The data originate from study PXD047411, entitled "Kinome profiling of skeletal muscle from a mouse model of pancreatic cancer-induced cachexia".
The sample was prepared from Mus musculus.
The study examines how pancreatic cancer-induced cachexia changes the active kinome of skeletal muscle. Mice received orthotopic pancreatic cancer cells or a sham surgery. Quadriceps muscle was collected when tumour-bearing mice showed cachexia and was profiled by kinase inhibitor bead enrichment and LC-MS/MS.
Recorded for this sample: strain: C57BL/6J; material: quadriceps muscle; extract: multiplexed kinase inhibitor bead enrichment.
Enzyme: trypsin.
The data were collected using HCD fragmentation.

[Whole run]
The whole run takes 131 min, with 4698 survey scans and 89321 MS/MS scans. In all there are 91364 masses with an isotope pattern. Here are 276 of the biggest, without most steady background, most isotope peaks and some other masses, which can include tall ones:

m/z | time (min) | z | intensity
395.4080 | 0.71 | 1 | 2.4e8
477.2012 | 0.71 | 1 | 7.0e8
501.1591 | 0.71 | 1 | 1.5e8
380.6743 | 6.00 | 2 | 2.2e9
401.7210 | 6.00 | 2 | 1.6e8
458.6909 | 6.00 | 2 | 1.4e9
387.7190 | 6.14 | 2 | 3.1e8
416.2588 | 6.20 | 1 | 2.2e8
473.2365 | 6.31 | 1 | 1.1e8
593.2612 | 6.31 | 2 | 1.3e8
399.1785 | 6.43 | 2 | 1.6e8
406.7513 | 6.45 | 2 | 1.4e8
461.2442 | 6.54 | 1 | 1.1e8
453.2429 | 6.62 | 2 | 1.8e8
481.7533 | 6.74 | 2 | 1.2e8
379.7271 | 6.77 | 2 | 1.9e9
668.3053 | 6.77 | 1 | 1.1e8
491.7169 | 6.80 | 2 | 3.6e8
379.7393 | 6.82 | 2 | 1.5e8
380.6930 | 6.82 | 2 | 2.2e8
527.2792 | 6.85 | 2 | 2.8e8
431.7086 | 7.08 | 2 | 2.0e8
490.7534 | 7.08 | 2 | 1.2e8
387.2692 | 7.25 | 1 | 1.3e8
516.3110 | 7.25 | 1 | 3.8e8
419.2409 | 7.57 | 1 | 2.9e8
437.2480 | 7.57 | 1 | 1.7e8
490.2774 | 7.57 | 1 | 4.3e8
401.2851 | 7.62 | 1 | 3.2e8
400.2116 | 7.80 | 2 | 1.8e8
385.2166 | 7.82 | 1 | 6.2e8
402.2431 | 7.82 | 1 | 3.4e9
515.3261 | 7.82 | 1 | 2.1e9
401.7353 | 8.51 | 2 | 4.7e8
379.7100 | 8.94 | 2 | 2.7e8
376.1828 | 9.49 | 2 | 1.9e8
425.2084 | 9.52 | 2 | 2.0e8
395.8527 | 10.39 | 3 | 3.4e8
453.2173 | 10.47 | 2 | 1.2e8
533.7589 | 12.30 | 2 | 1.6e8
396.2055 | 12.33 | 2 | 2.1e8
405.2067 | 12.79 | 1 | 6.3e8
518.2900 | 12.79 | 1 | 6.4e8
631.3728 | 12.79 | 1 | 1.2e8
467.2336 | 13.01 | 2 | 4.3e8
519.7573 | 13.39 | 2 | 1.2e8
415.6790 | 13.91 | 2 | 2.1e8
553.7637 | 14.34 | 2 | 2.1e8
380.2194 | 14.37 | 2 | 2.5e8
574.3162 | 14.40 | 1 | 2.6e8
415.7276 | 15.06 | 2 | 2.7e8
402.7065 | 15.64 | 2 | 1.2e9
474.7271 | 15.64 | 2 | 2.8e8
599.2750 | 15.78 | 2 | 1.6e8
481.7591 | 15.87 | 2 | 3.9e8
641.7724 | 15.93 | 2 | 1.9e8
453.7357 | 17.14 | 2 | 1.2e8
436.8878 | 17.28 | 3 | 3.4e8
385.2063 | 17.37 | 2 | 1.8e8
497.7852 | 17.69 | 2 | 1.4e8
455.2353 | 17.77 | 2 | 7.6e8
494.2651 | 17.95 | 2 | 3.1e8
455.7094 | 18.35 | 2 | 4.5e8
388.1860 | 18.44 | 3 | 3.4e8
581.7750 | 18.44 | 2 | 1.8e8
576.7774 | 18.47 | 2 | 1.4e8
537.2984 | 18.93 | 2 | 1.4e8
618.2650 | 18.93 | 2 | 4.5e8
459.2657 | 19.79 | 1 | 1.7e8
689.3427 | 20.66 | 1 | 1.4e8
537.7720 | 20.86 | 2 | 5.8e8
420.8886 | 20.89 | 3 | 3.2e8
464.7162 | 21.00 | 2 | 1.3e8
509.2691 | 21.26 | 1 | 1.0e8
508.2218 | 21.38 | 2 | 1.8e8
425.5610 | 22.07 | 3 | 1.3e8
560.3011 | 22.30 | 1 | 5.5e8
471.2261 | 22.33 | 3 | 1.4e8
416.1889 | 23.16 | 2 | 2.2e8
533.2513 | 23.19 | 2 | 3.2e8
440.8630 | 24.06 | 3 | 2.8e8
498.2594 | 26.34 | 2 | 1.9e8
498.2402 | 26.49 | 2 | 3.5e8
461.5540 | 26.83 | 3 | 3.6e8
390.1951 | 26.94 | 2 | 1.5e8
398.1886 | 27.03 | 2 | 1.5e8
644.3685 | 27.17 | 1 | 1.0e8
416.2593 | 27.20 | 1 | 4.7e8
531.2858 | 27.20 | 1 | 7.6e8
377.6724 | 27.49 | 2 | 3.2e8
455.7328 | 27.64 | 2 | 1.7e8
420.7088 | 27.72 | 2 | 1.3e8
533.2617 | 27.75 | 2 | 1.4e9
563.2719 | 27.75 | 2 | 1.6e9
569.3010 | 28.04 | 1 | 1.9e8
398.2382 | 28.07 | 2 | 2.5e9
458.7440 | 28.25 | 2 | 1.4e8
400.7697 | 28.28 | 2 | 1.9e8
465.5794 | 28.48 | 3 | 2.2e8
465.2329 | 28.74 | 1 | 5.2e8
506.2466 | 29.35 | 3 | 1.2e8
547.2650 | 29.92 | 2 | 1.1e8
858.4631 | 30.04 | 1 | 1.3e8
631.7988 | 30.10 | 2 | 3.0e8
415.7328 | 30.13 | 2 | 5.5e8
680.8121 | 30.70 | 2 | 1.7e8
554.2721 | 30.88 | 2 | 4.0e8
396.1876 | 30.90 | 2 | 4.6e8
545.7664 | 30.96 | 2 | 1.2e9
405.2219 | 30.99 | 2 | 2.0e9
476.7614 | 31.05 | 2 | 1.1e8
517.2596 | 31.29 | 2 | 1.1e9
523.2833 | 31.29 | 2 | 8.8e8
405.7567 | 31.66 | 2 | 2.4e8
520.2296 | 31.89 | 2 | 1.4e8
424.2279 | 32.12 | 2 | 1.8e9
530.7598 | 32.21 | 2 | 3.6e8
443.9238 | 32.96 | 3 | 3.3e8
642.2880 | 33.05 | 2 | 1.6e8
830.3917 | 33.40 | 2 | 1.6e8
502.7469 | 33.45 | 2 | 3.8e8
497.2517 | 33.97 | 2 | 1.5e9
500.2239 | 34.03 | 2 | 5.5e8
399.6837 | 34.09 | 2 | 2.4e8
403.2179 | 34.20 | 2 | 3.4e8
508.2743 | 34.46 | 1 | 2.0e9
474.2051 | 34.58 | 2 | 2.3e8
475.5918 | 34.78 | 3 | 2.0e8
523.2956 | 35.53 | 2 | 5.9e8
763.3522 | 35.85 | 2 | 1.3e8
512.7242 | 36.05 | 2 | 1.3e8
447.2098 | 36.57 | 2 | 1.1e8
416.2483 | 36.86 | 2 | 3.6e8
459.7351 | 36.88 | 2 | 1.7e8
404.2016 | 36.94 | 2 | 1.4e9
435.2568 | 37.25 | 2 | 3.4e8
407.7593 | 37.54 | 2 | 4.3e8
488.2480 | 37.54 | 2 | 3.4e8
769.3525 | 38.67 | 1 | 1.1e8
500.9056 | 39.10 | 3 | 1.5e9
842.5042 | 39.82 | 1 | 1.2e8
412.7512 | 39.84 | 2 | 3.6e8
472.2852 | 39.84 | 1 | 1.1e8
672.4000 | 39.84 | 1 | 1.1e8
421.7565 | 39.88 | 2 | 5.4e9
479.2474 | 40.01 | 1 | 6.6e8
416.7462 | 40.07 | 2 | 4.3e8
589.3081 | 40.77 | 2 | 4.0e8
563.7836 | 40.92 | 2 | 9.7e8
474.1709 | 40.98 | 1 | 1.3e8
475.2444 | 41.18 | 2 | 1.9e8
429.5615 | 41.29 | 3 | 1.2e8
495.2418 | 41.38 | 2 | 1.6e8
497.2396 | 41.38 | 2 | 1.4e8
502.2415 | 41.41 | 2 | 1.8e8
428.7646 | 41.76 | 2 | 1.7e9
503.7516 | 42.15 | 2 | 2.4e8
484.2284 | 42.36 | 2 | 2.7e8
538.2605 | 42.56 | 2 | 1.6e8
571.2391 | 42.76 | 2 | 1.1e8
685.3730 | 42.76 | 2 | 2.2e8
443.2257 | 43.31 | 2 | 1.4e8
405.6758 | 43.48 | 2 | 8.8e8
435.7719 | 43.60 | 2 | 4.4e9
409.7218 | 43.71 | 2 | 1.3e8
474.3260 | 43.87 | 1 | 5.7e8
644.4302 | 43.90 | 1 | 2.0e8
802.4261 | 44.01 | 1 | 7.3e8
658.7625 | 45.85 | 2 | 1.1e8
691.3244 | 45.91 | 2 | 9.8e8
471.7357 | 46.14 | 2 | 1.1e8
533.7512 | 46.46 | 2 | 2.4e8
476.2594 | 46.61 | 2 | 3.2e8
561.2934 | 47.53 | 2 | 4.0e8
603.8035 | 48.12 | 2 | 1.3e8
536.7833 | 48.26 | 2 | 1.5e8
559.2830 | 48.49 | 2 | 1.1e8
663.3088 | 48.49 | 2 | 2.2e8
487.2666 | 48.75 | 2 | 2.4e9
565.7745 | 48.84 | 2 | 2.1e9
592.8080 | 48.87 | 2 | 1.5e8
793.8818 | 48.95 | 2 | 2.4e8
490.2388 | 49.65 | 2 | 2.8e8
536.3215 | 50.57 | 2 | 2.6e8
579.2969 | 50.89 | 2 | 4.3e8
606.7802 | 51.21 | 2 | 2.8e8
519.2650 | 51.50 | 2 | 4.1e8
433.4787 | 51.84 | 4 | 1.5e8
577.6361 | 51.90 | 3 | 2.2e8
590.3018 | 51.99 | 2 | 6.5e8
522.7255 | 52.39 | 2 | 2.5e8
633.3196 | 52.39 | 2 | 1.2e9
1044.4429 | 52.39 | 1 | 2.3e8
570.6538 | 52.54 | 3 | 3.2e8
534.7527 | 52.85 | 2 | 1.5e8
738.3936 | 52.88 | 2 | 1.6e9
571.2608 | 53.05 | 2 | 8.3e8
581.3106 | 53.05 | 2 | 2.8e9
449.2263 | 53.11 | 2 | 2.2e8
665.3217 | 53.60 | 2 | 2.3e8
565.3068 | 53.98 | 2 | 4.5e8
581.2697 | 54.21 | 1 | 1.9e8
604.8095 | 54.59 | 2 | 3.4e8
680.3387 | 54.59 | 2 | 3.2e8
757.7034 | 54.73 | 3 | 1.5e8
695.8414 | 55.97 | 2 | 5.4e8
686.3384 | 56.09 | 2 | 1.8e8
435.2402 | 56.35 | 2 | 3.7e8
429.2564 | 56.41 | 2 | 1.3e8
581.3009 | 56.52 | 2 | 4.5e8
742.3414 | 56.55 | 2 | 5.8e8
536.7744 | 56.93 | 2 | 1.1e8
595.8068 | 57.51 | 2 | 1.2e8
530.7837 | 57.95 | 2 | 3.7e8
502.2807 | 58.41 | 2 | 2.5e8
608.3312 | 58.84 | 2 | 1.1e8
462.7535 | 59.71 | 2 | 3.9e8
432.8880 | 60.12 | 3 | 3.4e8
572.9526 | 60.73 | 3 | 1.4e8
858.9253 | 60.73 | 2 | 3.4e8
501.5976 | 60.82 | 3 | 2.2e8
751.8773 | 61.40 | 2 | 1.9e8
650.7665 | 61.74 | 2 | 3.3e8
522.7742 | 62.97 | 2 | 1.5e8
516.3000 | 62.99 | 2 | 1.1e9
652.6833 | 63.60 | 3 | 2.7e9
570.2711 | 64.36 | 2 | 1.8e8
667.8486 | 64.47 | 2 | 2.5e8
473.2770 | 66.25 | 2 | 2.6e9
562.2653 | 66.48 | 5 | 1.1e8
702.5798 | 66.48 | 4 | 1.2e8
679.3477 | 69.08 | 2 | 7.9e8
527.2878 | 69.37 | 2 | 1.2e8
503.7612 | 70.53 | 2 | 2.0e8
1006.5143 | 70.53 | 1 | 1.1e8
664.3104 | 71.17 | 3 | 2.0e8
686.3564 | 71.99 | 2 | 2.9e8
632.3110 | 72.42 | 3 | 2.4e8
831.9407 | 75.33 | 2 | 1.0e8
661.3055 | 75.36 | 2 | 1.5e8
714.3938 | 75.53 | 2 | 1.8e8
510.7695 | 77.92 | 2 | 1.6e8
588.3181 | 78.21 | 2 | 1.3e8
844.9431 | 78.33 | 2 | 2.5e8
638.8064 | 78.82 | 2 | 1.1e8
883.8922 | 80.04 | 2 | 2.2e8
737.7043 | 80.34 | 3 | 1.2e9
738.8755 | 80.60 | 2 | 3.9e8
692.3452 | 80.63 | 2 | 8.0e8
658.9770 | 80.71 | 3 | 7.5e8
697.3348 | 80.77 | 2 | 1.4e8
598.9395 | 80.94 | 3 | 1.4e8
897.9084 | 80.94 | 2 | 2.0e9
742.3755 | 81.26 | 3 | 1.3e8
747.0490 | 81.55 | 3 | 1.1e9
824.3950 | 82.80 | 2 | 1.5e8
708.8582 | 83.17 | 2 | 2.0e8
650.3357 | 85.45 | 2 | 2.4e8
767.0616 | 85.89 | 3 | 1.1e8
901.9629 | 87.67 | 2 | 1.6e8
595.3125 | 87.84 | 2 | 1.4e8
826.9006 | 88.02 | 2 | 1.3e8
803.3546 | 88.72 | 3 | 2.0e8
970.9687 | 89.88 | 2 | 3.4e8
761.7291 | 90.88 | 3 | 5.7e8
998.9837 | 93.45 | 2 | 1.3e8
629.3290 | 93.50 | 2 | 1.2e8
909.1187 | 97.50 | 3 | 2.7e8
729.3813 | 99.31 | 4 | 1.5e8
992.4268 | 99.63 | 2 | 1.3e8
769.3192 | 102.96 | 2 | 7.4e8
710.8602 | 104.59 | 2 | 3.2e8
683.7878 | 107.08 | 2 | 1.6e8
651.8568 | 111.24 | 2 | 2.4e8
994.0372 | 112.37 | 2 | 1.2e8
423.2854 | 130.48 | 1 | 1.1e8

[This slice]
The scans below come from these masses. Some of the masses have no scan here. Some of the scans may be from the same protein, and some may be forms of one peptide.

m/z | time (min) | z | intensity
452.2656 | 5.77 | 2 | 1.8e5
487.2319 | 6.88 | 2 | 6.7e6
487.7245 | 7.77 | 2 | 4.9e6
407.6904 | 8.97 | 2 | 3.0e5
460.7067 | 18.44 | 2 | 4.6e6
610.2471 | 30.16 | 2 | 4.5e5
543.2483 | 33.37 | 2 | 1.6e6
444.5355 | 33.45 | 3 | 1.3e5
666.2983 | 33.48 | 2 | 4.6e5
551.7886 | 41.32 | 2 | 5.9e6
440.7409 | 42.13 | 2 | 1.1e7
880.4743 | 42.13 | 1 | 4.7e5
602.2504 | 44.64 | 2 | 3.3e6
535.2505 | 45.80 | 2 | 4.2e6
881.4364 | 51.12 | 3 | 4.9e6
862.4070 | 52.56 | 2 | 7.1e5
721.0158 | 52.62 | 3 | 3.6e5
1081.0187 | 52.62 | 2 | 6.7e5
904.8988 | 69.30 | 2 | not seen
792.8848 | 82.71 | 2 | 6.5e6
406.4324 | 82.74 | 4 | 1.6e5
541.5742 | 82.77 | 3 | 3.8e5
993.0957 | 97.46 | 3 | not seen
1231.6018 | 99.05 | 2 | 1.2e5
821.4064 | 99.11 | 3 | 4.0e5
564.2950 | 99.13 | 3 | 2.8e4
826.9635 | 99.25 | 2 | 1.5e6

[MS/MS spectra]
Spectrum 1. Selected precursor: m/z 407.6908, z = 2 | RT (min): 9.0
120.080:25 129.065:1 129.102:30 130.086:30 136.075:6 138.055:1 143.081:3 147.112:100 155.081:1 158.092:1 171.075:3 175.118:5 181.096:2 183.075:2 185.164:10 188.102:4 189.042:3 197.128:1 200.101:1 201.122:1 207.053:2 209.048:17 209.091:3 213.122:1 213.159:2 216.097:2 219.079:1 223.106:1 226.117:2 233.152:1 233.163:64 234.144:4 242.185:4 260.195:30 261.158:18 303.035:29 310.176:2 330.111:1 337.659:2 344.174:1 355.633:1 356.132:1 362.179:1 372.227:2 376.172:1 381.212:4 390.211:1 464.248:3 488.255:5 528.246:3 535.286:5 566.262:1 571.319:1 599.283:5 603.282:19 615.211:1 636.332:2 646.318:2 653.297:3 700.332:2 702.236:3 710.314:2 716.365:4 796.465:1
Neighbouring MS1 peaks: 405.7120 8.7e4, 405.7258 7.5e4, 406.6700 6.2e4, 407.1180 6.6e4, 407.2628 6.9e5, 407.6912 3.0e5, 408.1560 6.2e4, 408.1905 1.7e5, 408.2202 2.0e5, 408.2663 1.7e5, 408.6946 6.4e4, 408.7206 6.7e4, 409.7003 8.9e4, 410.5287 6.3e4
Labelled peaks: [(147.112, "y1"), (234.144, "y2"), (381.212, "y3"), (528.246, "y4"), (599.283, "y5"), (700.332, "y6"), (216.097, "b2"), (129.102, "y1-H2O"), (130.086, "y1-NH3"), (464.248, "y4-CH4SO"), (535.286, "y5-CH4SO"), (636.332, "y6-CH4SO"), (188.102, "a2"), (120.080, "imm F")]
Putative peptide: NTAM(+15.99)FSK
Certainty: 99%
Also possible: none
Protein: Nebulin (Neb, A0A571BF46)

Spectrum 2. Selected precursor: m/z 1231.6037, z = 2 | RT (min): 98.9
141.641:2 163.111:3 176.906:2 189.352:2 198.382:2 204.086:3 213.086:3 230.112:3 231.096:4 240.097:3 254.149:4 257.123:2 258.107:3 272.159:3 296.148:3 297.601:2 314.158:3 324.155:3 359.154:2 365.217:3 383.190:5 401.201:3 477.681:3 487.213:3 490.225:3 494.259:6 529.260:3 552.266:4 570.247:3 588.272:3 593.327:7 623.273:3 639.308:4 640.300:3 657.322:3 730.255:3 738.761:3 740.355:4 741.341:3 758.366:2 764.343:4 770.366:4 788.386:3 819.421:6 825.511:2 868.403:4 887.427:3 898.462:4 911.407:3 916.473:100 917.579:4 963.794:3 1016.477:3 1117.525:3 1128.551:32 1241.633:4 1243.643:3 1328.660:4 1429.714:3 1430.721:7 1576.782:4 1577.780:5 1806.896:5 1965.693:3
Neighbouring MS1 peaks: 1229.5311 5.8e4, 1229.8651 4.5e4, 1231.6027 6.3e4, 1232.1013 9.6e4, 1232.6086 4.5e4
Labelled peaks: [(365.217, "y3"), (494.259, "y4"), (593.327, "y5"), (819.421, "y7"), (916.473, "y8"), (1128.551, "y10"), (1241.633, "y11"), (1328.660, "y12"), (1429.714, "y13"), (1576.782, "y14"), (272.159, "b3"), (401.201, "b4"), (529.260, "b5"), (657.322, "b6"), (758.366, "b7"), (898.462, "y8-H2O"), (254.149, "b3-H2O"), (383.190, "b4-H2O"), (639.308, "b6-H2O"), (740.355, "b7-H2O"), (741.341, "b7-NH3"), (213.086, "int PD"), (230.112, "int QT"), (231.096, "int TE"), (240.097, "int EQ-H2O"), (257.123, "int QQ"), (258.107, "int EQ"), (324.155, "int PPE"), (359.154, "int TEQ"), (487.213, "int TEQQ"), (552.266, "int PPEVE"), (1577.780, "y14 isotope")]
Putative peptide: GLTEQQTQFTSLPDPPEVEFAK
Certainty: 99%
Also possible: none
Protein: Nebulin (Neb, A0A571BF46)

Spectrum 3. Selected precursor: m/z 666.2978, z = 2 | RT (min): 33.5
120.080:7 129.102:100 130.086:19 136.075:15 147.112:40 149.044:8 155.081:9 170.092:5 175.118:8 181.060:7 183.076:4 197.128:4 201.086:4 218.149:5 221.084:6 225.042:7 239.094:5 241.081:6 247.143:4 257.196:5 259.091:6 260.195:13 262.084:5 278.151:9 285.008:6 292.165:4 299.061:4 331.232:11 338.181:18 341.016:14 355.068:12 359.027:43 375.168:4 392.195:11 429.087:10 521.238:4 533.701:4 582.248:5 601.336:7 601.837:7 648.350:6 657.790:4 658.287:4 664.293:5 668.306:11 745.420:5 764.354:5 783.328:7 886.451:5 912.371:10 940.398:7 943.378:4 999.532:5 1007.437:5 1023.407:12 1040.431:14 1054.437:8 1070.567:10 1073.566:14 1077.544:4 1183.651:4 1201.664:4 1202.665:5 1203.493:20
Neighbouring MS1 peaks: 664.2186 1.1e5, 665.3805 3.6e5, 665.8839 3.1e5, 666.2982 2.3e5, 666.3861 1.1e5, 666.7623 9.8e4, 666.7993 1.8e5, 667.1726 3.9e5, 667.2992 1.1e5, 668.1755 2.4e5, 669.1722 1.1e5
Labelled peaks: [(147.112, "y1"), (278.151, "y2"), (392.195, "y3"), (521.238, "y4"), (668.306, "y5"), (783.328, "y6"), (912.371, "y7"), (1040.431, "y8"), (1203.493, "y9"), (292.165, "b2"), (664.293, "b5"), (940.398, "b7"), (1054.437, "b8"), (129.102, "y1-H2O"), (130.086, "y1-NH3"), (375.168, "y3-NH3"), (1023.407, "y8-NH3"), (657.790, "precursor-NH3 2+"), (120.080, "imm F"), (136.075, "imm Y"), (658.287, "precursor-NH3 2+ isotope")]
Putative peptide: KYQEDFENMK
Certainty: 99%
Also possible: none
Protein: Nebulin (Neb, A0A571BF46)
Likely co-fragmented peptide: KKEEEELIALK (2+), giving b2 257.196, y2 260.195, y3 331.232, b7 886.451, b8 999.532, b9 1070.567, y9 1073.566, b10 1183.651, y10 1201.664

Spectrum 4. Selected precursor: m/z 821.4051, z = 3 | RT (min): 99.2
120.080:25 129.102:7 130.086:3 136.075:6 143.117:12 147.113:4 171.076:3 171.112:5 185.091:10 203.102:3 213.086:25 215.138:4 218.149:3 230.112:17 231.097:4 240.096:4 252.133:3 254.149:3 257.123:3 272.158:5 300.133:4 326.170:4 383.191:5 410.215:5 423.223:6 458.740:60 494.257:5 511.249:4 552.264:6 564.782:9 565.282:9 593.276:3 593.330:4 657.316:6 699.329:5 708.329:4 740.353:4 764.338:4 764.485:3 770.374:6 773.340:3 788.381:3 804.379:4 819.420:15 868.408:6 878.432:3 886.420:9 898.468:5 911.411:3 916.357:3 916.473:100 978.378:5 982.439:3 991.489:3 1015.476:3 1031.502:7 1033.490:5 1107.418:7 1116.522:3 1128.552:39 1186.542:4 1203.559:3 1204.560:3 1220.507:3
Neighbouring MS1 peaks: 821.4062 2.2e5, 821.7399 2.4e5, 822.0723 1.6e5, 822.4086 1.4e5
Same neutral mass as scan 2, at another charge and at about the same time. The peaks in common include that scan's b3, b6, y4, y5, y7, y8 and y10.
Labelled peaks: [(147.113, "y1"), (218.149, "y2"), (494.257, "y4"), (593.330, "y5"), (819.420, "y7"), (410.215, "y7 2+"), (916.473, "y8"), (458.740, "y8 2+"), (1031.502, "y9"), (1128.552, "y10"), (564.782, "y10 2+"), (171.112, "b2"), (272.158, "b3"), (657.316, "b6"), (886.420, "b8"), (1033.490, "b9"), (129.102, "y1-H2O"), (130.086, "y1-NH3"), (898.468, "y8-H2O"), (254.149, "b3-H2O"), (383.191, "b4-H2O"), (511.249, "b5-H2O"), (740.353, "b7-H2O"), (868.408, "b8-H2O"), (1015.476, "b9-H2O"), (1116.522, "b10-H2O"), (1203.559, "b11-H2O"), (143.117, "a2"), (185.091, "int PD-CO"), (203.102, "int TE-CO"), (213.086, "int PD"), (215.138, "int LT"), (230.112, "int QT"), (231.097, "int TE"), (257.123, "int QQ"), (326.170, "int LPD"), (423.223, "int LPDP"), (552.264, "int PPEVE"), (699.329, "int PPEVEF"), (120.080, "imm F"), (565.282, "y10 2+ isotope"), (1204.560, "b11-H2O isotope")]
Putative peptide: GLTEQQTQFTSLPDPPEVEFAK
Certainty: 99%
Also possible: none
Protein: Nebulin (Neb, A0A571BF46)

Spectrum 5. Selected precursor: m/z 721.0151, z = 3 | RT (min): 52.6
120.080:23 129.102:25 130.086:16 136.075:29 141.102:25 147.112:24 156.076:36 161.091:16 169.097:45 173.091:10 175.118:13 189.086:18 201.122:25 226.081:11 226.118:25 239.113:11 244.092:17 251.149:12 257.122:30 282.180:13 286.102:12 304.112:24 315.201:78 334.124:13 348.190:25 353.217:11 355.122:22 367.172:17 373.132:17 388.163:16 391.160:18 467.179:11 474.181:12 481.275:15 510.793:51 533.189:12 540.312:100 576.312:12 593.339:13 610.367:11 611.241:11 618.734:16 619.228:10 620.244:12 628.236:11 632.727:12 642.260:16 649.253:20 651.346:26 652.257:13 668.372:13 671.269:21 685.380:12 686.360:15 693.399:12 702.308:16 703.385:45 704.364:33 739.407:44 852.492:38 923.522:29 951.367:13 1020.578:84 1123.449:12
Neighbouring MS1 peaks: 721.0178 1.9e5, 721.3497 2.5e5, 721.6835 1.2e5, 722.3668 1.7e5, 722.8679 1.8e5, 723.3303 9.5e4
Labelled peaks: [(147.112, "y1"), (315.201, "y3"), (540.312, "y5"), (668.372, "y6"), (739.407, "y7"), (852.492, "y8"), (923.522, "y9"), (1020.578, "y10"), (510.793, "y10 2+"), (189.086, "b2"), (304.112, "b3"), (467.179, "b4"), (652.257, "b6"), (129.102, "y1-H2O"), (130.086, "y1-NH3"), (201.122, "y2-NH3"), (651.346, "y6-NH3"), (286.102, "b3-H2O"), (951.367, "b9-H2O"), (1123.449, "b11-H2O"), (161.091, "a2"), (141.102, "int PA-CO"), (169.097, "int PA"), (173.091, "int TA"), (226.118, "int QP"), (282.180, "int PAL"), (353.217, "int PALA"), (481.275, "int PALAQ"), (136.075, "imm Y")]
Putative peptide: TSDYGQSETATPALAQPQPAK
Certainty: 99%
Also possible: none
Protein: Nebulin (Neb, A0A571BF46)

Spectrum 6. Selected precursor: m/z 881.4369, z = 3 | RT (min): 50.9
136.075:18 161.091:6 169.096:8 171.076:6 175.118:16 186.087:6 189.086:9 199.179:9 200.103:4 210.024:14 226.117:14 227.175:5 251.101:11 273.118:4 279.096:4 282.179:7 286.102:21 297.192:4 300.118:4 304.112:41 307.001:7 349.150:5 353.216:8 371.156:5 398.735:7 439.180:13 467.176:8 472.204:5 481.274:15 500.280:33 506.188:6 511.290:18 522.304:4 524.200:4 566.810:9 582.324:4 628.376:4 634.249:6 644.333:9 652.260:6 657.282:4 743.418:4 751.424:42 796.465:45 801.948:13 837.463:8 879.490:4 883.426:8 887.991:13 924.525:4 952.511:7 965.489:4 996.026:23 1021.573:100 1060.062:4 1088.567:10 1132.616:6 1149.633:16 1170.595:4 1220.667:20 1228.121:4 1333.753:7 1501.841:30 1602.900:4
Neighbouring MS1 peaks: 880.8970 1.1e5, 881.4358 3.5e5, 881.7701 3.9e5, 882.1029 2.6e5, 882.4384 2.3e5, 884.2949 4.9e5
Against scan 5, this peptide measures about 481.27 Da heavier. Recurring here: that scan's b2, b3, b4 and b6. Shifted by that mass: that scan's y1 to 628.376 (y5 here), y3 to 796.465 (y7 here), y5 to 1021.573 (y9 here), y6 to 1149.633 (y10 here), y7 to 1220.667 (y11 here).
Labelled peaks: [(175.118, "y1"), (500.280, "y4"), (628.376, "y5"), (796.465, "y7"), (398.735, "y7 2+"), (924.525, "y8"), (1021.573, "y9"), (511.290, "y9 2+"), (1149.633, "y10"), (1220.667, "y11"), (1333.753, "y12"), (1501.841, "y14"), (751.424, "y14 2+"), (1602.900, "y15"), (801.948, "y15 2+"), (837.463, "y16 2+"), (887.991, "y17 2+"), (952.511, "y18 2+"), (996.026, "y19 2+"), (1060.062, "y20 2+"), (1088.567, "y21 2+"), (189.086, "b2"), (304.112, "b3"), (467.176, "b4"), (524.200, "b5"), (652.260, "b6"), (1132.616, "y10-NH3"), (566.810, "y10-NH3 2+"), (171.076, "b2-H2O"), (286.102, "b3-H2O"), (506.188, "b5-H2O"), (634.249, "b6-H2O"), (161.091, "a2"), (439.180, "a4"), (169.096, "int PA"), (186.087, "int GQ"), (200.103, "int AQ"), (226.117, "int QP"), (251.101, "int DY-CO"), (273.118, "int GQS"), (279.096, "int DY"), (282.179, "int PAL"), (297.192, "int PAK"), (349.150, "int YGQ"), (353.216, "int PALA"), (481.274, "int PALAQ"), (522.304, "int PQPAK"), (136.075, "imm Y")]
Putative peptide: TSDYGQSETATPALAQPQPAKPVER
Certainty: 99%
Also possible: none
Protein: Nebulin (Neb, A0A571BF46)

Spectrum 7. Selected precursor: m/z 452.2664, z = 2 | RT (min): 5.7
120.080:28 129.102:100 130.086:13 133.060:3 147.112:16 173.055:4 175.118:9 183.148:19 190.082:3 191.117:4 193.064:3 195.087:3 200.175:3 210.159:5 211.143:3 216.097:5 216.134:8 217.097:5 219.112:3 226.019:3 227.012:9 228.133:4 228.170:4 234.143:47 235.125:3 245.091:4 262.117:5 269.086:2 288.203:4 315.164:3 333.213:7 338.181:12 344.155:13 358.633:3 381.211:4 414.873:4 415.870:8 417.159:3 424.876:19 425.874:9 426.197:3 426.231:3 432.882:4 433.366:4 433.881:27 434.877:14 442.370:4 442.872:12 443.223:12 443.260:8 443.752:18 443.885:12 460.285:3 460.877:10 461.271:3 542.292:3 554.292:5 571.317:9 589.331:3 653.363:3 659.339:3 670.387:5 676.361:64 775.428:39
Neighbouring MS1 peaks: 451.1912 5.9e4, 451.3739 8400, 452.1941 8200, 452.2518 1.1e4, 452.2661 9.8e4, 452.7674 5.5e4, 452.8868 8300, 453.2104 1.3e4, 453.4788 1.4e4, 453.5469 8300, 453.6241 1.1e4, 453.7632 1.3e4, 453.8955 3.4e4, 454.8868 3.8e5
Labelled peaks: [(147.112, "y1"), (234.143, "y2"), (333.213, "y3"), (461.271, "y4"), (589.331, "y5"), (676.361, "y6"), (775.428, "y7"), (228.170, "b2"), (443.260, "b4"), (571.317, "b5"), (670.387, "b6"), (129.102, "y1-H2O"), (130.086, "y1-NH3"), (216.134, "y2-H2O"), (659.339, "y6-NH3"), (210.159, "b2-H2O"), (211.143, "b2-NH3"), (426.231, "b4-NH3"), (554.292, "b5-NH3"), (653.363, "b6-NH3"), (200.175, "a2"), (443.752, "precursor-NH3 2+"), (315.164, "int VSQ"), (344.155, "int SQQ"), (443.223, "int VSQQ")]
Putative peptide: KVSQQVSK
Certainty: 85%
Also possible: KVTNQVSK - 10%
Protein: Nebulin (Neb, A0A571BF46)

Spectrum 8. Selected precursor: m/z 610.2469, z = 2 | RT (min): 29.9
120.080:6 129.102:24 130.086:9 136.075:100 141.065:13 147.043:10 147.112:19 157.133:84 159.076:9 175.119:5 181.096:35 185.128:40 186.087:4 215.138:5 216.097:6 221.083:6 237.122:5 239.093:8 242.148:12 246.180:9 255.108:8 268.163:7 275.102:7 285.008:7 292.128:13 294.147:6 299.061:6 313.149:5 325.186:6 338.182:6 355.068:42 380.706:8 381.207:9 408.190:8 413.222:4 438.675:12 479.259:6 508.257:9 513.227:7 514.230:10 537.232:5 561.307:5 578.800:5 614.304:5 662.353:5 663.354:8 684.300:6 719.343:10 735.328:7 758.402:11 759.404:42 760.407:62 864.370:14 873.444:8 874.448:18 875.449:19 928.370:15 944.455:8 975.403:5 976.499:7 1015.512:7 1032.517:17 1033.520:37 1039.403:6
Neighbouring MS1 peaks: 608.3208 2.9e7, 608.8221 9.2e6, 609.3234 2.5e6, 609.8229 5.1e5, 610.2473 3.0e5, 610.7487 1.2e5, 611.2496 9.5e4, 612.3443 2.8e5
Labelled peaks: [(147.112, "y1"), (294.147, "y2"), (408.190, "y3"), (537.232, "y4"), (684.300, "y5"), (928.370, "y7"), (292.128, "b2"), (129.102, "y1-H2O"), (130.086, "y1-NH3"), (735.328, "y6-CH4SO"), (864.370, "y7-CH4SO"), (1039.403, "y8-NH3"), (275.102, "b2-NH3"), (120.080, "imm F"), (136.075, "imm Y")]
Putative peptide: YQEDFENM(+15.99)K
Certainty: 99%
Also possible: none
Protein: Nebulin (Neb, A0A571BF46)

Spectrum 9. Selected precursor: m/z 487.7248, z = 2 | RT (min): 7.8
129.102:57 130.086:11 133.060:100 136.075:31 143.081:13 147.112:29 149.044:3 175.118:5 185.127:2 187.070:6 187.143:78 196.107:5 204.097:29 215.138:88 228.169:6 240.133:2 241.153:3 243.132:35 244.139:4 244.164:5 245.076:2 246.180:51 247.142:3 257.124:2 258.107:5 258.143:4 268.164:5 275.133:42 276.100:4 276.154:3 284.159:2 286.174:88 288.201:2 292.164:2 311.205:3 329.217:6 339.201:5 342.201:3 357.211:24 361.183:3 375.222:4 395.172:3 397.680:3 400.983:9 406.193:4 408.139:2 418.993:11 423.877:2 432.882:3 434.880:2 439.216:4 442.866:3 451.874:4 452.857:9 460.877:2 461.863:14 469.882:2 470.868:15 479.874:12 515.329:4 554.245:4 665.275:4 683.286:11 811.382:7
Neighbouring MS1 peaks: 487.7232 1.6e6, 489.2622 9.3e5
Labelled peaks: [(147.112, "y1"), (276.154, "y2"), (439.216, "y3"), (554.245, "y4"), (683.286, "y5"), (811.382, "y6"), (406.193, "y6 2+"), (292.164, "b2"), (129.102, "y1-H2O"), (130.086, "y1-NH3"), (258.143, "y2-H2O"), (665.275, "y5-H2O"), (397.680, "y6-NH3 2+"), (136.075, "imm Y")]
Putative peptide: YKEDYEK
Certainty: 90%
Also possible: none
Protein: Nebulin (Neb, A0A571BF46)

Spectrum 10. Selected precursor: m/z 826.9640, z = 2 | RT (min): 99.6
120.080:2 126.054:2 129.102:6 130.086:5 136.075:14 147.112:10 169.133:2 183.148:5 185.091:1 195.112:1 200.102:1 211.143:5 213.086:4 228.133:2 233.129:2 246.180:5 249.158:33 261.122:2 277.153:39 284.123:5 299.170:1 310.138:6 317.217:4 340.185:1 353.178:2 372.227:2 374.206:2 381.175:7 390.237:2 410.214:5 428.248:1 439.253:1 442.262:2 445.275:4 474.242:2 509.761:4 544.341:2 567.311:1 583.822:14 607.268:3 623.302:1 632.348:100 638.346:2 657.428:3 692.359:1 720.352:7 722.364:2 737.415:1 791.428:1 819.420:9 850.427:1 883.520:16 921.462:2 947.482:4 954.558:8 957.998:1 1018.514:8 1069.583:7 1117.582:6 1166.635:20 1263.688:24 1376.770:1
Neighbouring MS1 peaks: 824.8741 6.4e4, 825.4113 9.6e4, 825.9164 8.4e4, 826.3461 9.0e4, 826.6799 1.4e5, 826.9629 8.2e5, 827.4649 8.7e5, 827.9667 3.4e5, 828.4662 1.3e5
Labelled peaks: [(147.112, "y1"), (246.180, "y2"), (317.217, "y3"), (445.275, "y4"), (544.341, "y5"), (657.428, "y6"), (883.520, "y8"), (442.262, "y8 2+"), (954.558, "y9"), (1069.583, "y10"), (1166.635, "y11"), (583.822, "y11 2+"), (1263.688, "y12"), (632.348, "y12 2+"), (1376.770, "y13"), (277.153, "b2"), (390.237, "b3"), (129.102, "y1-H2O"), (130.086, "y1-NH3"), (428.248, "y4-NH3"), (372.227, "b3-H2O"), (249.158, "a2"), (183.148, "int LP-CO"), (185.091, "int PD-CO"), (195.112, "int PP"), (200.102, "int QA"), (211.143, "int LP"), (213.086, "int PD"), (228.133, "int VQ"), (284.123, "int PDA"), (299.170, "int VQA"), (310.138, "int PPD"), (340.185, "int PEL"), (381.175, "int PPDA"), (439.253, "int PELV"), (567.311, "int PELVQ"), (607.268, "int PPDAPE"), (623.302, "int PDAPEL"), (638.346, "int PELVQA"), (136.075, "imm Y")]
Putative peptide: YLLPPDAPELVQAVK
Certainty: 99%
Also possible: none
Protein: Nebulin (Neb, A0A571BF46)

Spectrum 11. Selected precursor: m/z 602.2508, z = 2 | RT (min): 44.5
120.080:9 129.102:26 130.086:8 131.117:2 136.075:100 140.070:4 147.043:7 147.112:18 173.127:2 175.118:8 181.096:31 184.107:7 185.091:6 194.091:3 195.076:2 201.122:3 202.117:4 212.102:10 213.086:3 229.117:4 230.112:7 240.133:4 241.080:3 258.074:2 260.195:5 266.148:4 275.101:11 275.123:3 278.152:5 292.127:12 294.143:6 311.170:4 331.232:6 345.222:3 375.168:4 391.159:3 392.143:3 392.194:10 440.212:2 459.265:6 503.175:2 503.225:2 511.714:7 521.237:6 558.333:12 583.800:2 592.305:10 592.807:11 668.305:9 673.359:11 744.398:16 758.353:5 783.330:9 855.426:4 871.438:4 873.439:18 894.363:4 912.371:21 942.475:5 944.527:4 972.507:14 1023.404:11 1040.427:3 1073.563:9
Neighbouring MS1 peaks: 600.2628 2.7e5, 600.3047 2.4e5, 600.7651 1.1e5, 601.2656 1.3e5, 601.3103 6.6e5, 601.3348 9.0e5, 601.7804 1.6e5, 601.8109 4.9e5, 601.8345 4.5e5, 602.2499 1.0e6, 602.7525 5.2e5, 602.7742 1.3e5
Against scan 8, this peptide measures about 15.99 Da lighter. Shared peaks include scan 8's b2 and y1. Shifted by that mass: scan 8's y2 to 278.152, y3 to 392.194, y4 to 521.237, y5 to 668.305, y7 to 912.371.
Labelled peaks: [(147.112, "y1"), (278.152, "y2"), (392.194, "y3"), (521.237, "y4"), (668.305, "y5"), (783.330, "y6"), (912.371, "y7"), (1040.427, "y8"), (292.127, "b2"), (129.102, "y1-H2O"), (130.086, "y1-NH3"), (375.168, "y3-NH3"), (503.225, "y4-H2O"), (894.363, "y7-H2O"), (1023.404, "y8-NH3"), (511.714, "y8-H2O 2+"), (275.101, "b2-NH3"), (391.159, "int FEN"), (392.143, "int EDF"), (120.080, "imm F"), (136.075, "imm Y")]
Putative peptide: YQEDFENMK
Certainty: 99%
Also possible: none
Protein: Nebulin (Neb, A0A571BF46)
Likely co-fragmented peptide: QTVEADVNGLR (2+), giving y1 175.118, b2 230.112, y3 345.222, y4 459.265, y5 558.333, y6 673.359, y7 744.398, y8 873.439, y9 972.507

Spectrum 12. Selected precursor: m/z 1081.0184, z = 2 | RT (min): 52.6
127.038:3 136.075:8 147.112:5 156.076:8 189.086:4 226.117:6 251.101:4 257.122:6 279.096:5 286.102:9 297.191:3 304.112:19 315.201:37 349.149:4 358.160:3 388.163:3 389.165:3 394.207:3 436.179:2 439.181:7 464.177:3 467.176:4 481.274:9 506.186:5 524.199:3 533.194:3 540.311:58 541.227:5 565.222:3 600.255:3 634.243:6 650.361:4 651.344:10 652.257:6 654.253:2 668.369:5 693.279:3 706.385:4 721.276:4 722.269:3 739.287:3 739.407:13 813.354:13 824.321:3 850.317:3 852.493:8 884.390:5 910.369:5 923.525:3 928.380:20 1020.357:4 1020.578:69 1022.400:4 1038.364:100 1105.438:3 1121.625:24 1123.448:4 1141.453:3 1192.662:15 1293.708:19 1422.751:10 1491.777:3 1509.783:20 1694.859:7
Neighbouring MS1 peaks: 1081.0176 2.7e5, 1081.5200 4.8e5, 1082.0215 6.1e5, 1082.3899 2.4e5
The same neutral mass as scan 5, in a different charge state and at about the same time. Shared peaks include that scan's y1, y3, y5, y6, y7, y8, y9 and y10.
Labelled peaks: [(147.112, "y1"), (315.201, "y3"), (540.311, "y5"), (668.369, "y6"), (739.407, "y7"), (852.493, "y8"), (923.525, "y9"), (1020.578, "y10"), (1121.625, "y11"), (1192.662, "y12"), (1293.708, "y13"), (1422.751, "y14"), (1509.783, "y15"), (1694.859, "y17"), (189.086, "b2"), (304.112, "b3"), (467.176, "b4"), (524.199, "b5"), (652.257, "b6"), (739.287, "b7"), (1141.453, "b11"), (297.191, "y3-H2O"), (651.344, "y6-NH3"), (1491.777, "y15-H2O"), (286.102, "b3-H2O"), (506.186, "b5-H2O"), (634.243, "b6-H2O"), (721.276, "b7-H2O"), (850.317, "b8-H2O"), (1022.400, "b10-H2O"), (1123.448, "b11-H2O"), (439.181, "a4"), (226.117, "int QP"), (251.101, "int DY-CO"), (279.096, "int DY"), (349.149, "int YGQ"), (389.165, "int SETA"), (394.207, "int PQPA"), (436.179, "int YGQS"), (464.177, "int DYGQ"), (481.274, "int PALAQ"), (136.075, "imm Y")]
Putative peptide: TSDYGQSETATPALAQPQPAK
Certainty: 99%
Also possible: none
Protein: Nebulin (Neb, A0A571BF46)

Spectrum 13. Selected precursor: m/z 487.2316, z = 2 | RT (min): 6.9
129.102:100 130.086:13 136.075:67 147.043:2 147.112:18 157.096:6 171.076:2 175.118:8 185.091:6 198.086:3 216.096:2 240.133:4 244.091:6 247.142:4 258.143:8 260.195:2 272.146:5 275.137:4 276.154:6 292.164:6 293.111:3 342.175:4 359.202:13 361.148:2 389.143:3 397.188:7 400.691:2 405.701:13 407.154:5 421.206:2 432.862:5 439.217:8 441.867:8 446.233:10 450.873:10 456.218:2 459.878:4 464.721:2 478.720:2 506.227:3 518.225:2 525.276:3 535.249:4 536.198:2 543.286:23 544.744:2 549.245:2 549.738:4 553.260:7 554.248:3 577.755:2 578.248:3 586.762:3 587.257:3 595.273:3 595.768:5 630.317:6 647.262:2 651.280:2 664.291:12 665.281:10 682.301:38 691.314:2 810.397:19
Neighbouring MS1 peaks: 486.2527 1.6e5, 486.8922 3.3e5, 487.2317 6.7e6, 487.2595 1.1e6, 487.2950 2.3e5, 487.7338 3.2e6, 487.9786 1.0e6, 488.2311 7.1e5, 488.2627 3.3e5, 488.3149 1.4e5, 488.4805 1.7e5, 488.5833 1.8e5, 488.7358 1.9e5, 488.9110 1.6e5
Labelled peaks: [(147.112, "y1"), (276.154, "y2"), (439.217, "y3"), (553.260, "y4"), (682.301, "y5"), (810.397, "y6"), (405.701, "y6 2+"), (292.164, "b2"), (421.206, "b3"), (535.249, "b4"), (129.102, "y1-H2O"), (130.086, "y1-NH3"), (258.143, "y2-H2O"), (664.291, "y5-H2O"), (665.281, "y5-NH3"), (397.188, "y6-NH3 2+"), (275.137, "b2-NH3"), (518.225, "b4-NH3"), (478.720, "precursor-NH3 2+"), (244.091, "int EN"), (293.111, "int YE"), (389.143, "int ENY-H2O"), (407.154, "int ENY"), (536.198, "int ENYE"), (136.075, "imm Y")]
Putative peptide: YKENYEK
Certainty: 90%
Also possible: YKQDYEK - 10%
Protein: Nebulin (Neb, A0A571BF46)
Likely co-fragmented peptide: QSLGHGQHGSGSGQSPSPSR (4+), giving y1 175.118, b2 216.096, y3 359.202, y4 446.233, y5 543.286, y6 630.317

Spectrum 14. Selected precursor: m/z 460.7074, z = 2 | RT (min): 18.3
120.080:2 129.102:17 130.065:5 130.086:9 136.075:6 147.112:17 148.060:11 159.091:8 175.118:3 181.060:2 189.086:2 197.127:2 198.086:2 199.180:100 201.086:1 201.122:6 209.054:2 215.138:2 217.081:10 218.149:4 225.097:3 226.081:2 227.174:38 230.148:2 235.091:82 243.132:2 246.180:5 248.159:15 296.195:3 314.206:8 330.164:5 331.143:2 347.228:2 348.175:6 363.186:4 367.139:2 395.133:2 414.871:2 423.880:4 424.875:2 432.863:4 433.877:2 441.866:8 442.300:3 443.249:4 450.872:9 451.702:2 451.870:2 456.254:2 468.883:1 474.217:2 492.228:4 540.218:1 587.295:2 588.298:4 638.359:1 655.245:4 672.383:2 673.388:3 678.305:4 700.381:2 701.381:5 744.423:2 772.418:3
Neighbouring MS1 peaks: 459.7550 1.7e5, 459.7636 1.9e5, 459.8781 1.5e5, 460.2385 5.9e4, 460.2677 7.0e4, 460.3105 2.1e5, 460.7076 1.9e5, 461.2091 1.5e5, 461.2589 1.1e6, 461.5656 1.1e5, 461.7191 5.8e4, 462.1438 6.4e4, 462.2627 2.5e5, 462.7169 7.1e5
Labelled peaks: [(147.112, "y1"), (248.159, "y2"), (363.186, "y3"), (492.228, "y4"), (678.305, "y5"), (129.102, "y1-H2O"), (130.086, "y1-NH3"), (230.148, "y2-H2O"), (474.217, "y4-H2O"), (331.143, "y5-NH3 2+"), (225.097, "b2-H2O"), (226.081, "b2-NH3"), (540.218, "b4-H2O"), (655.245, "b5-H2O"), (451.702, "precursor-H2O 2+"), (159.091, "imm W")]
Putative peptide: QNWEDTK
Certainty: 99%
Also possible: none
Protein: Nebulin (Neb, A0A571BF46)

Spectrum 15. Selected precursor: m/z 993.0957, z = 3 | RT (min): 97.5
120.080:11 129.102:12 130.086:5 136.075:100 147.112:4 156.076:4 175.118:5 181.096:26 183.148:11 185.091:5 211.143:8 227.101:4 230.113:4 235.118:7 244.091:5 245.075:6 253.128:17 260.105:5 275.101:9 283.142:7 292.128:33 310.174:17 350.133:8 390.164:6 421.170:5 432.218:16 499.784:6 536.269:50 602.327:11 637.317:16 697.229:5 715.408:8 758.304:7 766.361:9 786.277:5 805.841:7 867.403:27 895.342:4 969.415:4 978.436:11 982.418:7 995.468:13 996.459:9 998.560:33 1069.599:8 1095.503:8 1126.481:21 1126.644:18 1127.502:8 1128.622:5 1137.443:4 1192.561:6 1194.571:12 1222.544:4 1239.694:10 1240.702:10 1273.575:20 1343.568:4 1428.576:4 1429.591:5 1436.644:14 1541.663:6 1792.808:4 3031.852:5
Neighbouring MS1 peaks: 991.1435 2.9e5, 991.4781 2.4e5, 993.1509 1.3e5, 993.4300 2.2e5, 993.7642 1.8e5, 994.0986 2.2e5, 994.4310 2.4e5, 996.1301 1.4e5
Labelled peaks: [(147.112, "y1"), (310.174, "y2"), (536.269, "y4"), (637.317, "y5"), (766.361, "y6"), (867.403, "y7"), (995.468, "y8"), (1273.575, "y10"), (1436.644, "y11"), (1792.808, "y14"), (1343.568, "y21 2+"), (292.128, "b2"), (421.170, "b3"), (1428.576, "b11"), (1541.663, "b12"), (129.102, "y1-H2O"), (130.086, "y1-NH3"), (978.436, "y8-NH3"), (275.101, "b2-NH3"), (227.101, "int PE"), (230.113, "int QT"), (244.091, "int EN"), (245.075, "int ED"), (260.105, "int MQ"), (390.164, "int PEY"), (120.080, "imm F"), (136.075, "imm Y"), (1429.591, "b11 isotope")]
Putative peptide: YQEDFENMKDQIYFMQTETPEYK
Certainty: 99%
Also possible: none
Protein: Nebulin (Neb, A0A571BF46)

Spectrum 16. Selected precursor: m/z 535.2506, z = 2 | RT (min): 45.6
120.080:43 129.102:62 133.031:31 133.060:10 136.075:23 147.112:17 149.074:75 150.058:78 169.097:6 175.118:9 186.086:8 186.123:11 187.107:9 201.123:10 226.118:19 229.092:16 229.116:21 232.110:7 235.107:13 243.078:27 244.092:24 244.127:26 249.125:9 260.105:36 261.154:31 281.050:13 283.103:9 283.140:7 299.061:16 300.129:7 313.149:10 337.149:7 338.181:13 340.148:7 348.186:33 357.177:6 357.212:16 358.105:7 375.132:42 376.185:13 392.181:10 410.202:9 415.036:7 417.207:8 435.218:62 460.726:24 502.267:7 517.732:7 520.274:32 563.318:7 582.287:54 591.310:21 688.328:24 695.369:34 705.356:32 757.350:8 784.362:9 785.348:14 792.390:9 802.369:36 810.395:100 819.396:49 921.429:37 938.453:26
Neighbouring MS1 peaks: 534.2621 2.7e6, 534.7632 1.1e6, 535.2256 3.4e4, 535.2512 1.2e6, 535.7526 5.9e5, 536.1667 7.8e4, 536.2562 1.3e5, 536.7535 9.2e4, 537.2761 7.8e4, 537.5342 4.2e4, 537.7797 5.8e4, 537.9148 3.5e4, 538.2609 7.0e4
Labelled peaks: [(147.112, "y1"), (261.154, "y2"), (348.186, "y3"), (435.218, "y4"), (582.287, "y5"), (695.369, "y6"), (810.395, "y7"), (938.453, "y8"), (260.105, "b2"), (375.132, "b3"), (129.102, "y1-H2O"), (244.127, "y2-NH3"), (417.207, "y4-H2O"), (792.390, "y7-H2O"), (921.429, "y8-NH3"), (460.726, "y8-H2O 2+"), (243.078, "b2-NH3"), (358.105, "b3-NH3"), (232.110, "a2"), (201.123, "int DL-CO"), (229.116, "int DL"), (235.107, "int FS"), (244.092, "int QD"), (357.177, "int QDL"), (376.185, "int DLF"), (120.080, "imm F")]
Putative peptide: MQDLFSSNK
Certainty: 99%
Also possible: none
Protein: Nebulin (Neb, A0A571BF46)

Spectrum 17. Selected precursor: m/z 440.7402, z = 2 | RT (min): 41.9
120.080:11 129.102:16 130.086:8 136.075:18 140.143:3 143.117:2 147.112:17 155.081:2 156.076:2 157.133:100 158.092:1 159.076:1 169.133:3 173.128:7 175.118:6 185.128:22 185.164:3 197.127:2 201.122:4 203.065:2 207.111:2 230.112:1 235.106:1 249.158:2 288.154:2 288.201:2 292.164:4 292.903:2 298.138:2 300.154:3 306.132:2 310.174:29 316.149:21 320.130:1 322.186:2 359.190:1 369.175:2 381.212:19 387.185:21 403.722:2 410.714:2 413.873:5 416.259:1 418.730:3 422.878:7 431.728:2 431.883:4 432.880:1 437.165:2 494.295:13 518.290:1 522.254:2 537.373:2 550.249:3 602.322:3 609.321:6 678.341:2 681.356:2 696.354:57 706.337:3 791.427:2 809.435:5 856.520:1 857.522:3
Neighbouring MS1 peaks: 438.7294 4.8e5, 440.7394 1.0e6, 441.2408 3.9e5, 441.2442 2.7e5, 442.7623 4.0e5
Labelled peaks: [(147.112, "y1"), (310.174, "y2"), (381.212, "y3"), (494.295, "y4"), (609.321, "y5"), (696.354, "y6"), (809.435, "y7"), (185.128, "b2"), (387.185, "b4"), (129.102, "y1-H2O"), (130.086, "y1-NH3"), (292.164, "y2-H2O"), (678.341, "y6-H2O"), (791.427, "y7-H2O"), (369.175, "b4-H2O"), (157.133, "a2"), (359.190, "a4"), (173.128, "int LS-CO"), (201.122, "int LS"), (203.065, "int SD"), (207.111, "int AY-CO"), (235.106, "int AY"), (298.138, "int LSD-H2O"), (300.154, "int DIA"), (316.149, "int LSD"), (136.075, "imm Y")]
Putative peptide: ALSDIAYK
Certainty: 99%
Also possible: none
Protein: Nebulin (Neb, A0A571BF46)

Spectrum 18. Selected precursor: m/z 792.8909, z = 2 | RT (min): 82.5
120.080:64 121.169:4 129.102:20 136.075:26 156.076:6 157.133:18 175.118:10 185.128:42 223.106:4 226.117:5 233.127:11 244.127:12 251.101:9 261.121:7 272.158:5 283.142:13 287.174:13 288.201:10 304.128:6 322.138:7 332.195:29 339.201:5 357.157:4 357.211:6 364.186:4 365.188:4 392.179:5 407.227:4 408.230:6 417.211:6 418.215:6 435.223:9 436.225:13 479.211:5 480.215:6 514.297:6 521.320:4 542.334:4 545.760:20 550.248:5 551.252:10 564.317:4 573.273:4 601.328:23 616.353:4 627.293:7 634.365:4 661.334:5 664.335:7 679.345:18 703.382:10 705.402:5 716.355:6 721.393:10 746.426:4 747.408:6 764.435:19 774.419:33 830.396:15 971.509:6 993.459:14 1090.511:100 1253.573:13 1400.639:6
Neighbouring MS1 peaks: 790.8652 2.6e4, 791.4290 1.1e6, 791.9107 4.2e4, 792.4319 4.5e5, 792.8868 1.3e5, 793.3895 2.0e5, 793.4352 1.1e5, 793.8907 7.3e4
Labelled peaks: [(175.118, "y1"), (288.201, "y2"), (514.297, "y4"), (601.328, "y5"), (716.355, "y6"), (830.396, "y7"), (993.459, "y8"), (1090.511, "y9"), (545.760, "y9 2+"), (1253.573, "y10"), (627.293, "y10 2+"), (1400.639, "y11"), (185.128, "b2"), (332.195, "b3"), (157.133, "a2"), (233.127, "int YP-CO"), (261.121, "int YP"), (120.080, "imm F"), (136.075, "imm Y")]
Putative peptide: ALFYPYNDSPELR
Certainty: 90%
Also possible: none
Protein: Nebulin (Neb, A0A571BF46)

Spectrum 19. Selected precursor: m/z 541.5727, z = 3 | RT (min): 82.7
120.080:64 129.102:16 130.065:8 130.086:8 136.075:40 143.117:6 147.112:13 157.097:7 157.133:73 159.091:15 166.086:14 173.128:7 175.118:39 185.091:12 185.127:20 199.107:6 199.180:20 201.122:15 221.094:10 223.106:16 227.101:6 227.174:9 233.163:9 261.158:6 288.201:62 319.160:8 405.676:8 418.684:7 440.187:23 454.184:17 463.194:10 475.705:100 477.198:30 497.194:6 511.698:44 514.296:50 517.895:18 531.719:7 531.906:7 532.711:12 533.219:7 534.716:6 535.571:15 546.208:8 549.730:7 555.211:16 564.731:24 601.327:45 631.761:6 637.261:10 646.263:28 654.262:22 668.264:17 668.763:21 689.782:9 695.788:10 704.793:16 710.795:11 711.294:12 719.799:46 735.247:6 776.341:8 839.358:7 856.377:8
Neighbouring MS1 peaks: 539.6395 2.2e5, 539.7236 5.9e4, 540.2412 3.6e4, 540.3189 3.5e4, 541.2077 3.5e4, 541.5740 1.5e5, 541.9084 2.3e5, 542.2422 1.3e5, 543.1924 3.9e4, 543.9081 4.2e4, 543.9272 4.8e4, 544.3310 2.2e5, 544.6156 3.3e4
Against scan 18, this peptide measures about 37.93 Da heavier. Shared peaks include scan 18's b2, y1, y2, y4 and y5. Moved by the same mass, divided by the ion's charge: scan 18's y9 2+ to 564.731, y10 2+ to 646.263.
Labelled peaks: [(175.118, "y1"), (288.201, "y2"), (514.296, "y4"), (601.327, "y5"), (564.731, "y9 2+"), (646.263, "y10 2+"), (719.799, "y11 2+"), (776.341, "y12 2+"), (517.895, "y12 3+"), (185.127, "b2"), (637.261, "y10-H2O 2+"), (710.795, "y11-H2O 2+"), (157.133, "a2"), (535.571, "precursor-H2O 3+"), (157.097, "int SP-CO"), (185.091, "int SP"), (199.107, "int PE-CO"), (227.101, "int PE"), (233.163, "int LF-CO"), (261.158, "int LF"), (120.080, "imm F"), (136.075, "imm Y"), (711.294, "y11-H2O 2+ isotope")]
Putative peptide: ALFYPYNDSPELR with a calcium ion in place of two protons (+37.947 Da) (unlocalised)
Certainty: 90%
Also possible: none
Protein: Nebulin (Neb, A0A571BF46)

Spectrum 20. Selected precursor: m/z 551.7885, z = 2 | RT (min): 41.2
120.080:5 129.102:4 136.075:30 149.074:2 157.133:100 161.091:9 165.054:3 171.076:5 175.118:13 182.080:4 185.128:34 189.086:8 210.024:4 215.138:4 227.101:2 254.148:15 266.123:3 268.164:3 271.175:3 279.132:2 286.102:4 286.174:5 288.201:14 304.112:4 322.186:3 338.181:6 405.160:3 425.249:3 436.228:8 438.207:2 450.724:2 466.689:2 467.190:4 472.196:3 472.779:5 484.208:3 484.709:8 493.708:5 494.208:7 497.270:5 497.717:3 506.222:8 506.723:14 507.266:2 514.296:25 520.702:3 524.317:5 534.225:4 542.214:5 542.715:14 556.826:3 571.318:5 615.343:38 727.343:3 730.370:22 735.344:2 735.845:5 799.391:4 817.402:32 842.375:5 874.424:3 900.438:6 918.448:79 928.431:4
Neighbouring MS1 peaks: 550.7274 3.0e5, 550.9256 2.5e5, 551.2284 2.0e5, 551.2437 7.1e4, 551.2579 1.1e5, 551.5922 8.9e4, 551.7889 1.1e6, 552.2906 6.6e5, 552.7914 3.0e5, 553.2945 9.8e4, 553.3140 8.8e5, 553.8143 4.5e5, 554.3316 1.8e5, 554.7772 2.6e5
Labelled peaks: [(175.118, "y1"), (288.201, "y2"), (514.296, "y4"), (615.343, "y5"), (730.370, "y6"), (817.402, "y7"), (918.448, "y8"), (185.128, "b2"), (286.174, "b3"), (271.175, "y2-NH3"), (497.270, "y4-NH3"), (799.391, "y7-H2O"), (900.438, "y8-H2O"), (450.724, "y8-H2O 2+"), (507.266, "y9-H2O 2+"), (268.164, "b3-H2O"), (157.133, "a2"), (161.091, "int TS-CO"), (171.076, "int TS-H2O"), (189.086, "int TS"), (215.138, "int IT"), (227.101, "int PE"), (286.102, "int TSD-H2O"), (304.112, "int TSD"), (405.160, "int TSDT")]
Putative peptide: AITSDTPELR
Certainty: 99%
Also possible: none
Protein: Nebulin (Neb, A0A571BF46)

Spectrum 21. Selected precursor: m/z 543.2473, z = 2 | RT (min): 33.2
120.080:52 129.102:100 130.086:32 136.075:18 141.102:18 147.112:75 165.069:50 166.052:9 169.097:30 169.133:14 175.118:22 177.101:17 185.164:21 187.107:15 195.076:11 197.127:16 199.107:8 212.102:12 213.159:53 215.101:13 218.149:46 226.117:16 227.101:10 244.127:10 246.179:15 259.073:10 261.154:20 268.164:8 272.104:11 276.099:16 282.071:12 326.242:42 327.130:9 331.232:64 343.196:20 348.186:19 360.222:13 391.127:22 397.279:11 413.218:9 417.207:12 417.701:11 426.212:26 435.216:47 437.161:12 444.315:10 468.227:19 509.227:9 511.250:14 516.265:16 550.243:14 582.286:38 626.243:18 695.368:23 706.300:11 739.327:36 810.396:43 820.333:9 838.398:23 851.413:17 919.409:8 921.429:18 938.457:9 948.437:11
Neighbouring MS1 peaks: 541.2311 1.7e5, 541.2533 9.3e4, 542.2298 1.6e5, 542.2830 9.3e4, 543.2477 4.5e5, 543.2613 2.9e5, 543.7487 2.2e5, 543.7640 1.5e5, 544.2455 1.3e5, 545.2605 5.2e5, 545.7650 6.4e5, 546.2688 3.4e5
Against scan 16, this peptide measures about 15.99 Da heavier. Recurring here: scan 16's y1, y2, y3, y4, y5, y6, y7 and y8. Moved by the same mass: that scan's b2 to 276.099, b3 to 391.127.
Labelled peaks: [(147.112, "y1"), (261.154, "y2"), (348.186, "y3"), (435.216, "y4"), (582.286, "y5"), (695.368, "y6"), (810.396, "y7"), (938.457, "y8"), (276.099, "b2"), (391.127, "b3"), (129.102, "y1-H2O"), (130.086, "y1-NH3"), (244.127, "y2-NH3"), (417.207, "y4-H2O"), (921.429, "y8-NH3"), (212.102, "b2-CH4SO"), (259.073, "b2-NH3"), (327.130, "b3-CH4SO"), (511.250, "precursor-CH4SO 2+"), (120.080, "imm F")]
Putative peptide: M(+15.99)QDLFSSNK
Certainty: 99%
Also possible: none
Protein: Nebulin (Neb, A0A571BF46)

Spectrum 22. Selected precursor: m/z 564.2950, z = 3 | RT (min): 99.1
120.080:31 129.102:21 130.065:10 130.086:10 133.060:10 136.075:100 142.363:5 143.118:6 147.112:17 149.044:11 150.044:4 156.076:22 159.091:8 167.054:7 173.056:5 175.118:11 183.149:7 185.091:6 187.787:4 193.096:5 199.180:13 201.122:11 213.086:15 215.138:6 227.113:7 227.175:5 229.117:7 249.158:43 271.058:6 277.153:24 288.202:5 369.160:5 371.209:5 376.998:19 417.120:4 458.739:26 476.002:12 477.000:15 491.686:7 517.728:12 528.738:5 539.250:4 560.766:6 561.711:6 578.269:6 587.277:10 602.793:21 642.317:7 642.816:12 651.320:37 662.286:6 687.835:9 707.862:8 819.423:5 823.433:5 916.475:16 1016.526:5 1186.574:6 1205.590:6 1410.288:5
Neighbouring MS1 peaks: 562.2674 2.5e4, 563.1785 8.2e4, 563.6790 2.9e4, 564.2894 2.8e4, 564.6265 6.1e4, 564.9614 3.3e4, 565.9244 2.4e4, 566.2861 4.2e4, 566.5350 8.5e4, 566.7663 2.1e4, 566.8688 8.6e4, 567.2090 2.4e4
Labelled peaks: [(147.112, "y1"), (602.793, "y11 2+"), (651.320, "y12 2+"), (707.862, "y13 2+"), (277.153, "b2"), (129.102, "y1-H2O"), (130.086, "y1-NH3"), (1186.574, "y11-H2O"), (642.317, "y12-H2O 2+"), (249.158, "a2"), (136.075, "imm Y")]
Putative peptide: YLLPPDAPELVQAVK with a calcium ion in place of two protons (+37.947 Da); the site is not settled
Certainty: 40%
Also possible: none
Protein: Nebulin (Neb, A0A571BF46), if the peptide is right

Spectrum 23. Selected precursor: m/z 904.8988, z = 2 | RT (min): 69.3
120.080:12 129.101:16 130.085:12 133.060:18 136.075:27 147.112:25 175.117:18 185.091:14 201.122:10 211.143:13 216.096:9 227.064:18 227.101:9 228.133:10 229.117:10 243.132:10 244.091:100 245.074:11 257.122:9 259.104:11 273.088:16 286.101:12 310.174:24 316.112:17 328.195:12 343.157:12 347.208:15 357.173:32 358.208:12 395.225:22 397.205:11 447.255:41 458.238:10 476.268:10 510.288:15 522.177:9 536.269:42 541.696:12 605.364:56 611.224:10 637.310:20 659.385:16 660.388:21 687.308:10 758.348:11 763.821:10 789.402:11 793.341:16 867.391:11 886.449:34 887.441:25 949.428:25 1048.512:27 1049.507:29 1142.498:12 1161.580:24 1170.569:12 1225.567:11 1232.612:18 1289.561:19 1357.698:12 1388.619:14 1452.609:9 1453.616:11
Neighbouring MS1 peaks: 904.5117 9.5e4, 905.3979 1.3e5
Compared with scan 15, the neutral mass is about 1168.48 Da lighter. The peaks in common include scan 15's y1, y2, y4, y5 and y7.
Labelled peaks: [(147.112, "y1"), (310.174, "y2"), (536.269, "y4"), (637.310, "y5"), (867.391, "y7"), (1142.498, "y9"), (1289.561, "y10"), (1452.609, "y11"), (244.091, "b2"), (357.173, "b3"), (129.101, "y1-H2O"), (130.085, "y1-NH3"), (1225.567, "y10-CH4SO"), (1388.619, "y11-CH4SO"), (227.064, "b2-NH3"), (216.096, "a2"), (120.080, "imm F"), (136.075, "imm Y"), (1453.616, "y11 isotope")]
Putative peptide: DQIYFM(+15.99)QTETPEYK
Certainty: 99%
Also possible: none
Protein: Nebulin (Neb, A0A571BF46)

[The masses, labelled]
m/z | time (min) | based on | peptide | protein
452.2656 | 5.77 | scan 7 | KVSQQVSK | Neb
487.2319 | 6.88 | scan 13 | YKENYEK | Neb
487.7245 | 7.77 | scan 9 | YKEDYEK | Neb
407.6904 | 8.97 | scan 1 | NTAM(+15.99)FSK | Neb
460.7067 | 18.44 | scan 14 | QNWEDTK | Neb
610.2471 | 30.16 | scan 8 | YQEDFENM(+15.99)K | Neb
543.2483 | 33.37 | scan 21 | M(+15.99)QDLFSSNK | Neb
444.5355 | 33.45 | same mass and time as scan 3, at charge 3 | KYQEDFENMK | Neb
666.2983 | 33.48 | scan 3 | KYQEDFENMK | Neb
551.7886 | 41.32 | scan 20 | AITSDTPELR | Neb
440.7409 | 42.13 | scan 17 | ALSDIAYK | Neb
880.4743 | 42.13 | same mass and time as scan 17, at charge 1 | ALSDIAYK | Neb
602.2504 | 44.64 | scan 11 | YQEDFENMK | Neb
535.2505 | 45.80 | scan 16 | MQDLFSSNK | Neb
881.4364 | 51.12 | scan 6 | TSDYGQSETATPALAQPQPAKPVER | Neb
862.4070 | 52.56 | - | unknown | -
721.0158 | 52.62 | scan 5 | TSDYGQSETATPALAQPQPAK | Neb
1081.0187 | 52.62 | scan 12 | TSDYGQSETATPALAQPQPAK | Neb
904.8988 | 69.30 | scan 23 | DQIYFM(+15.99)QTETPEYK | Neb
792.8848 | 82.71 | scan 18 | ALFYPYNDSPELR | Neb
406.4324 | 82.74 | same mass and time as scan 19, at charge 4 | ALFYPYNDSPELR plus a calcium ion in place of two protons (+37.947 Da), site not determined | Neb
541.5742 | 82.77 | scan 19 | ALFYPYNDSPELR with a calcium ion in place of two protons (+37.947 Da); the site is not settled | Neb
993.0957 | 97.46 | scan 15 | YQEDFENMKDQIYFMQTETPEYK | Neb
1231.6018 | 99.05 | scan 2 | GLTEQQTQFTSLPDPPEVEFAK | Neb
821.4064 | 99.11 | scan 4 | GLTEQQTQFTSLPDPPEVEFAK | Neb
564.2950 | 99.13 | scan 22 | YLLPPDAPELVQAVK + a calcium ion in place of two protons (+37.947 Da) (site open) (only a guess) | Neb, if the peptide is right
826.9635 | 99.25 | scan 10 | YLLPPDAPELVQAVK | Neb

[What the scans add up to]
- Scans 1, 2, 3, 4, 5, 6, 7, 8, 9, 10, 11, 12, 13, 14, 15, 16, 17, 18, 19, 20, 21 and 23: 17 peptides of Nebulin (Neb, A0A571BF46). These scans cover residues 39-63, 87-102, 109-118, 157-164, 169-175, 178-199, 211-223, 231-238, 240-261, 272-278 and 306-329 of its 7488 residues. Scan 22 may belong here too.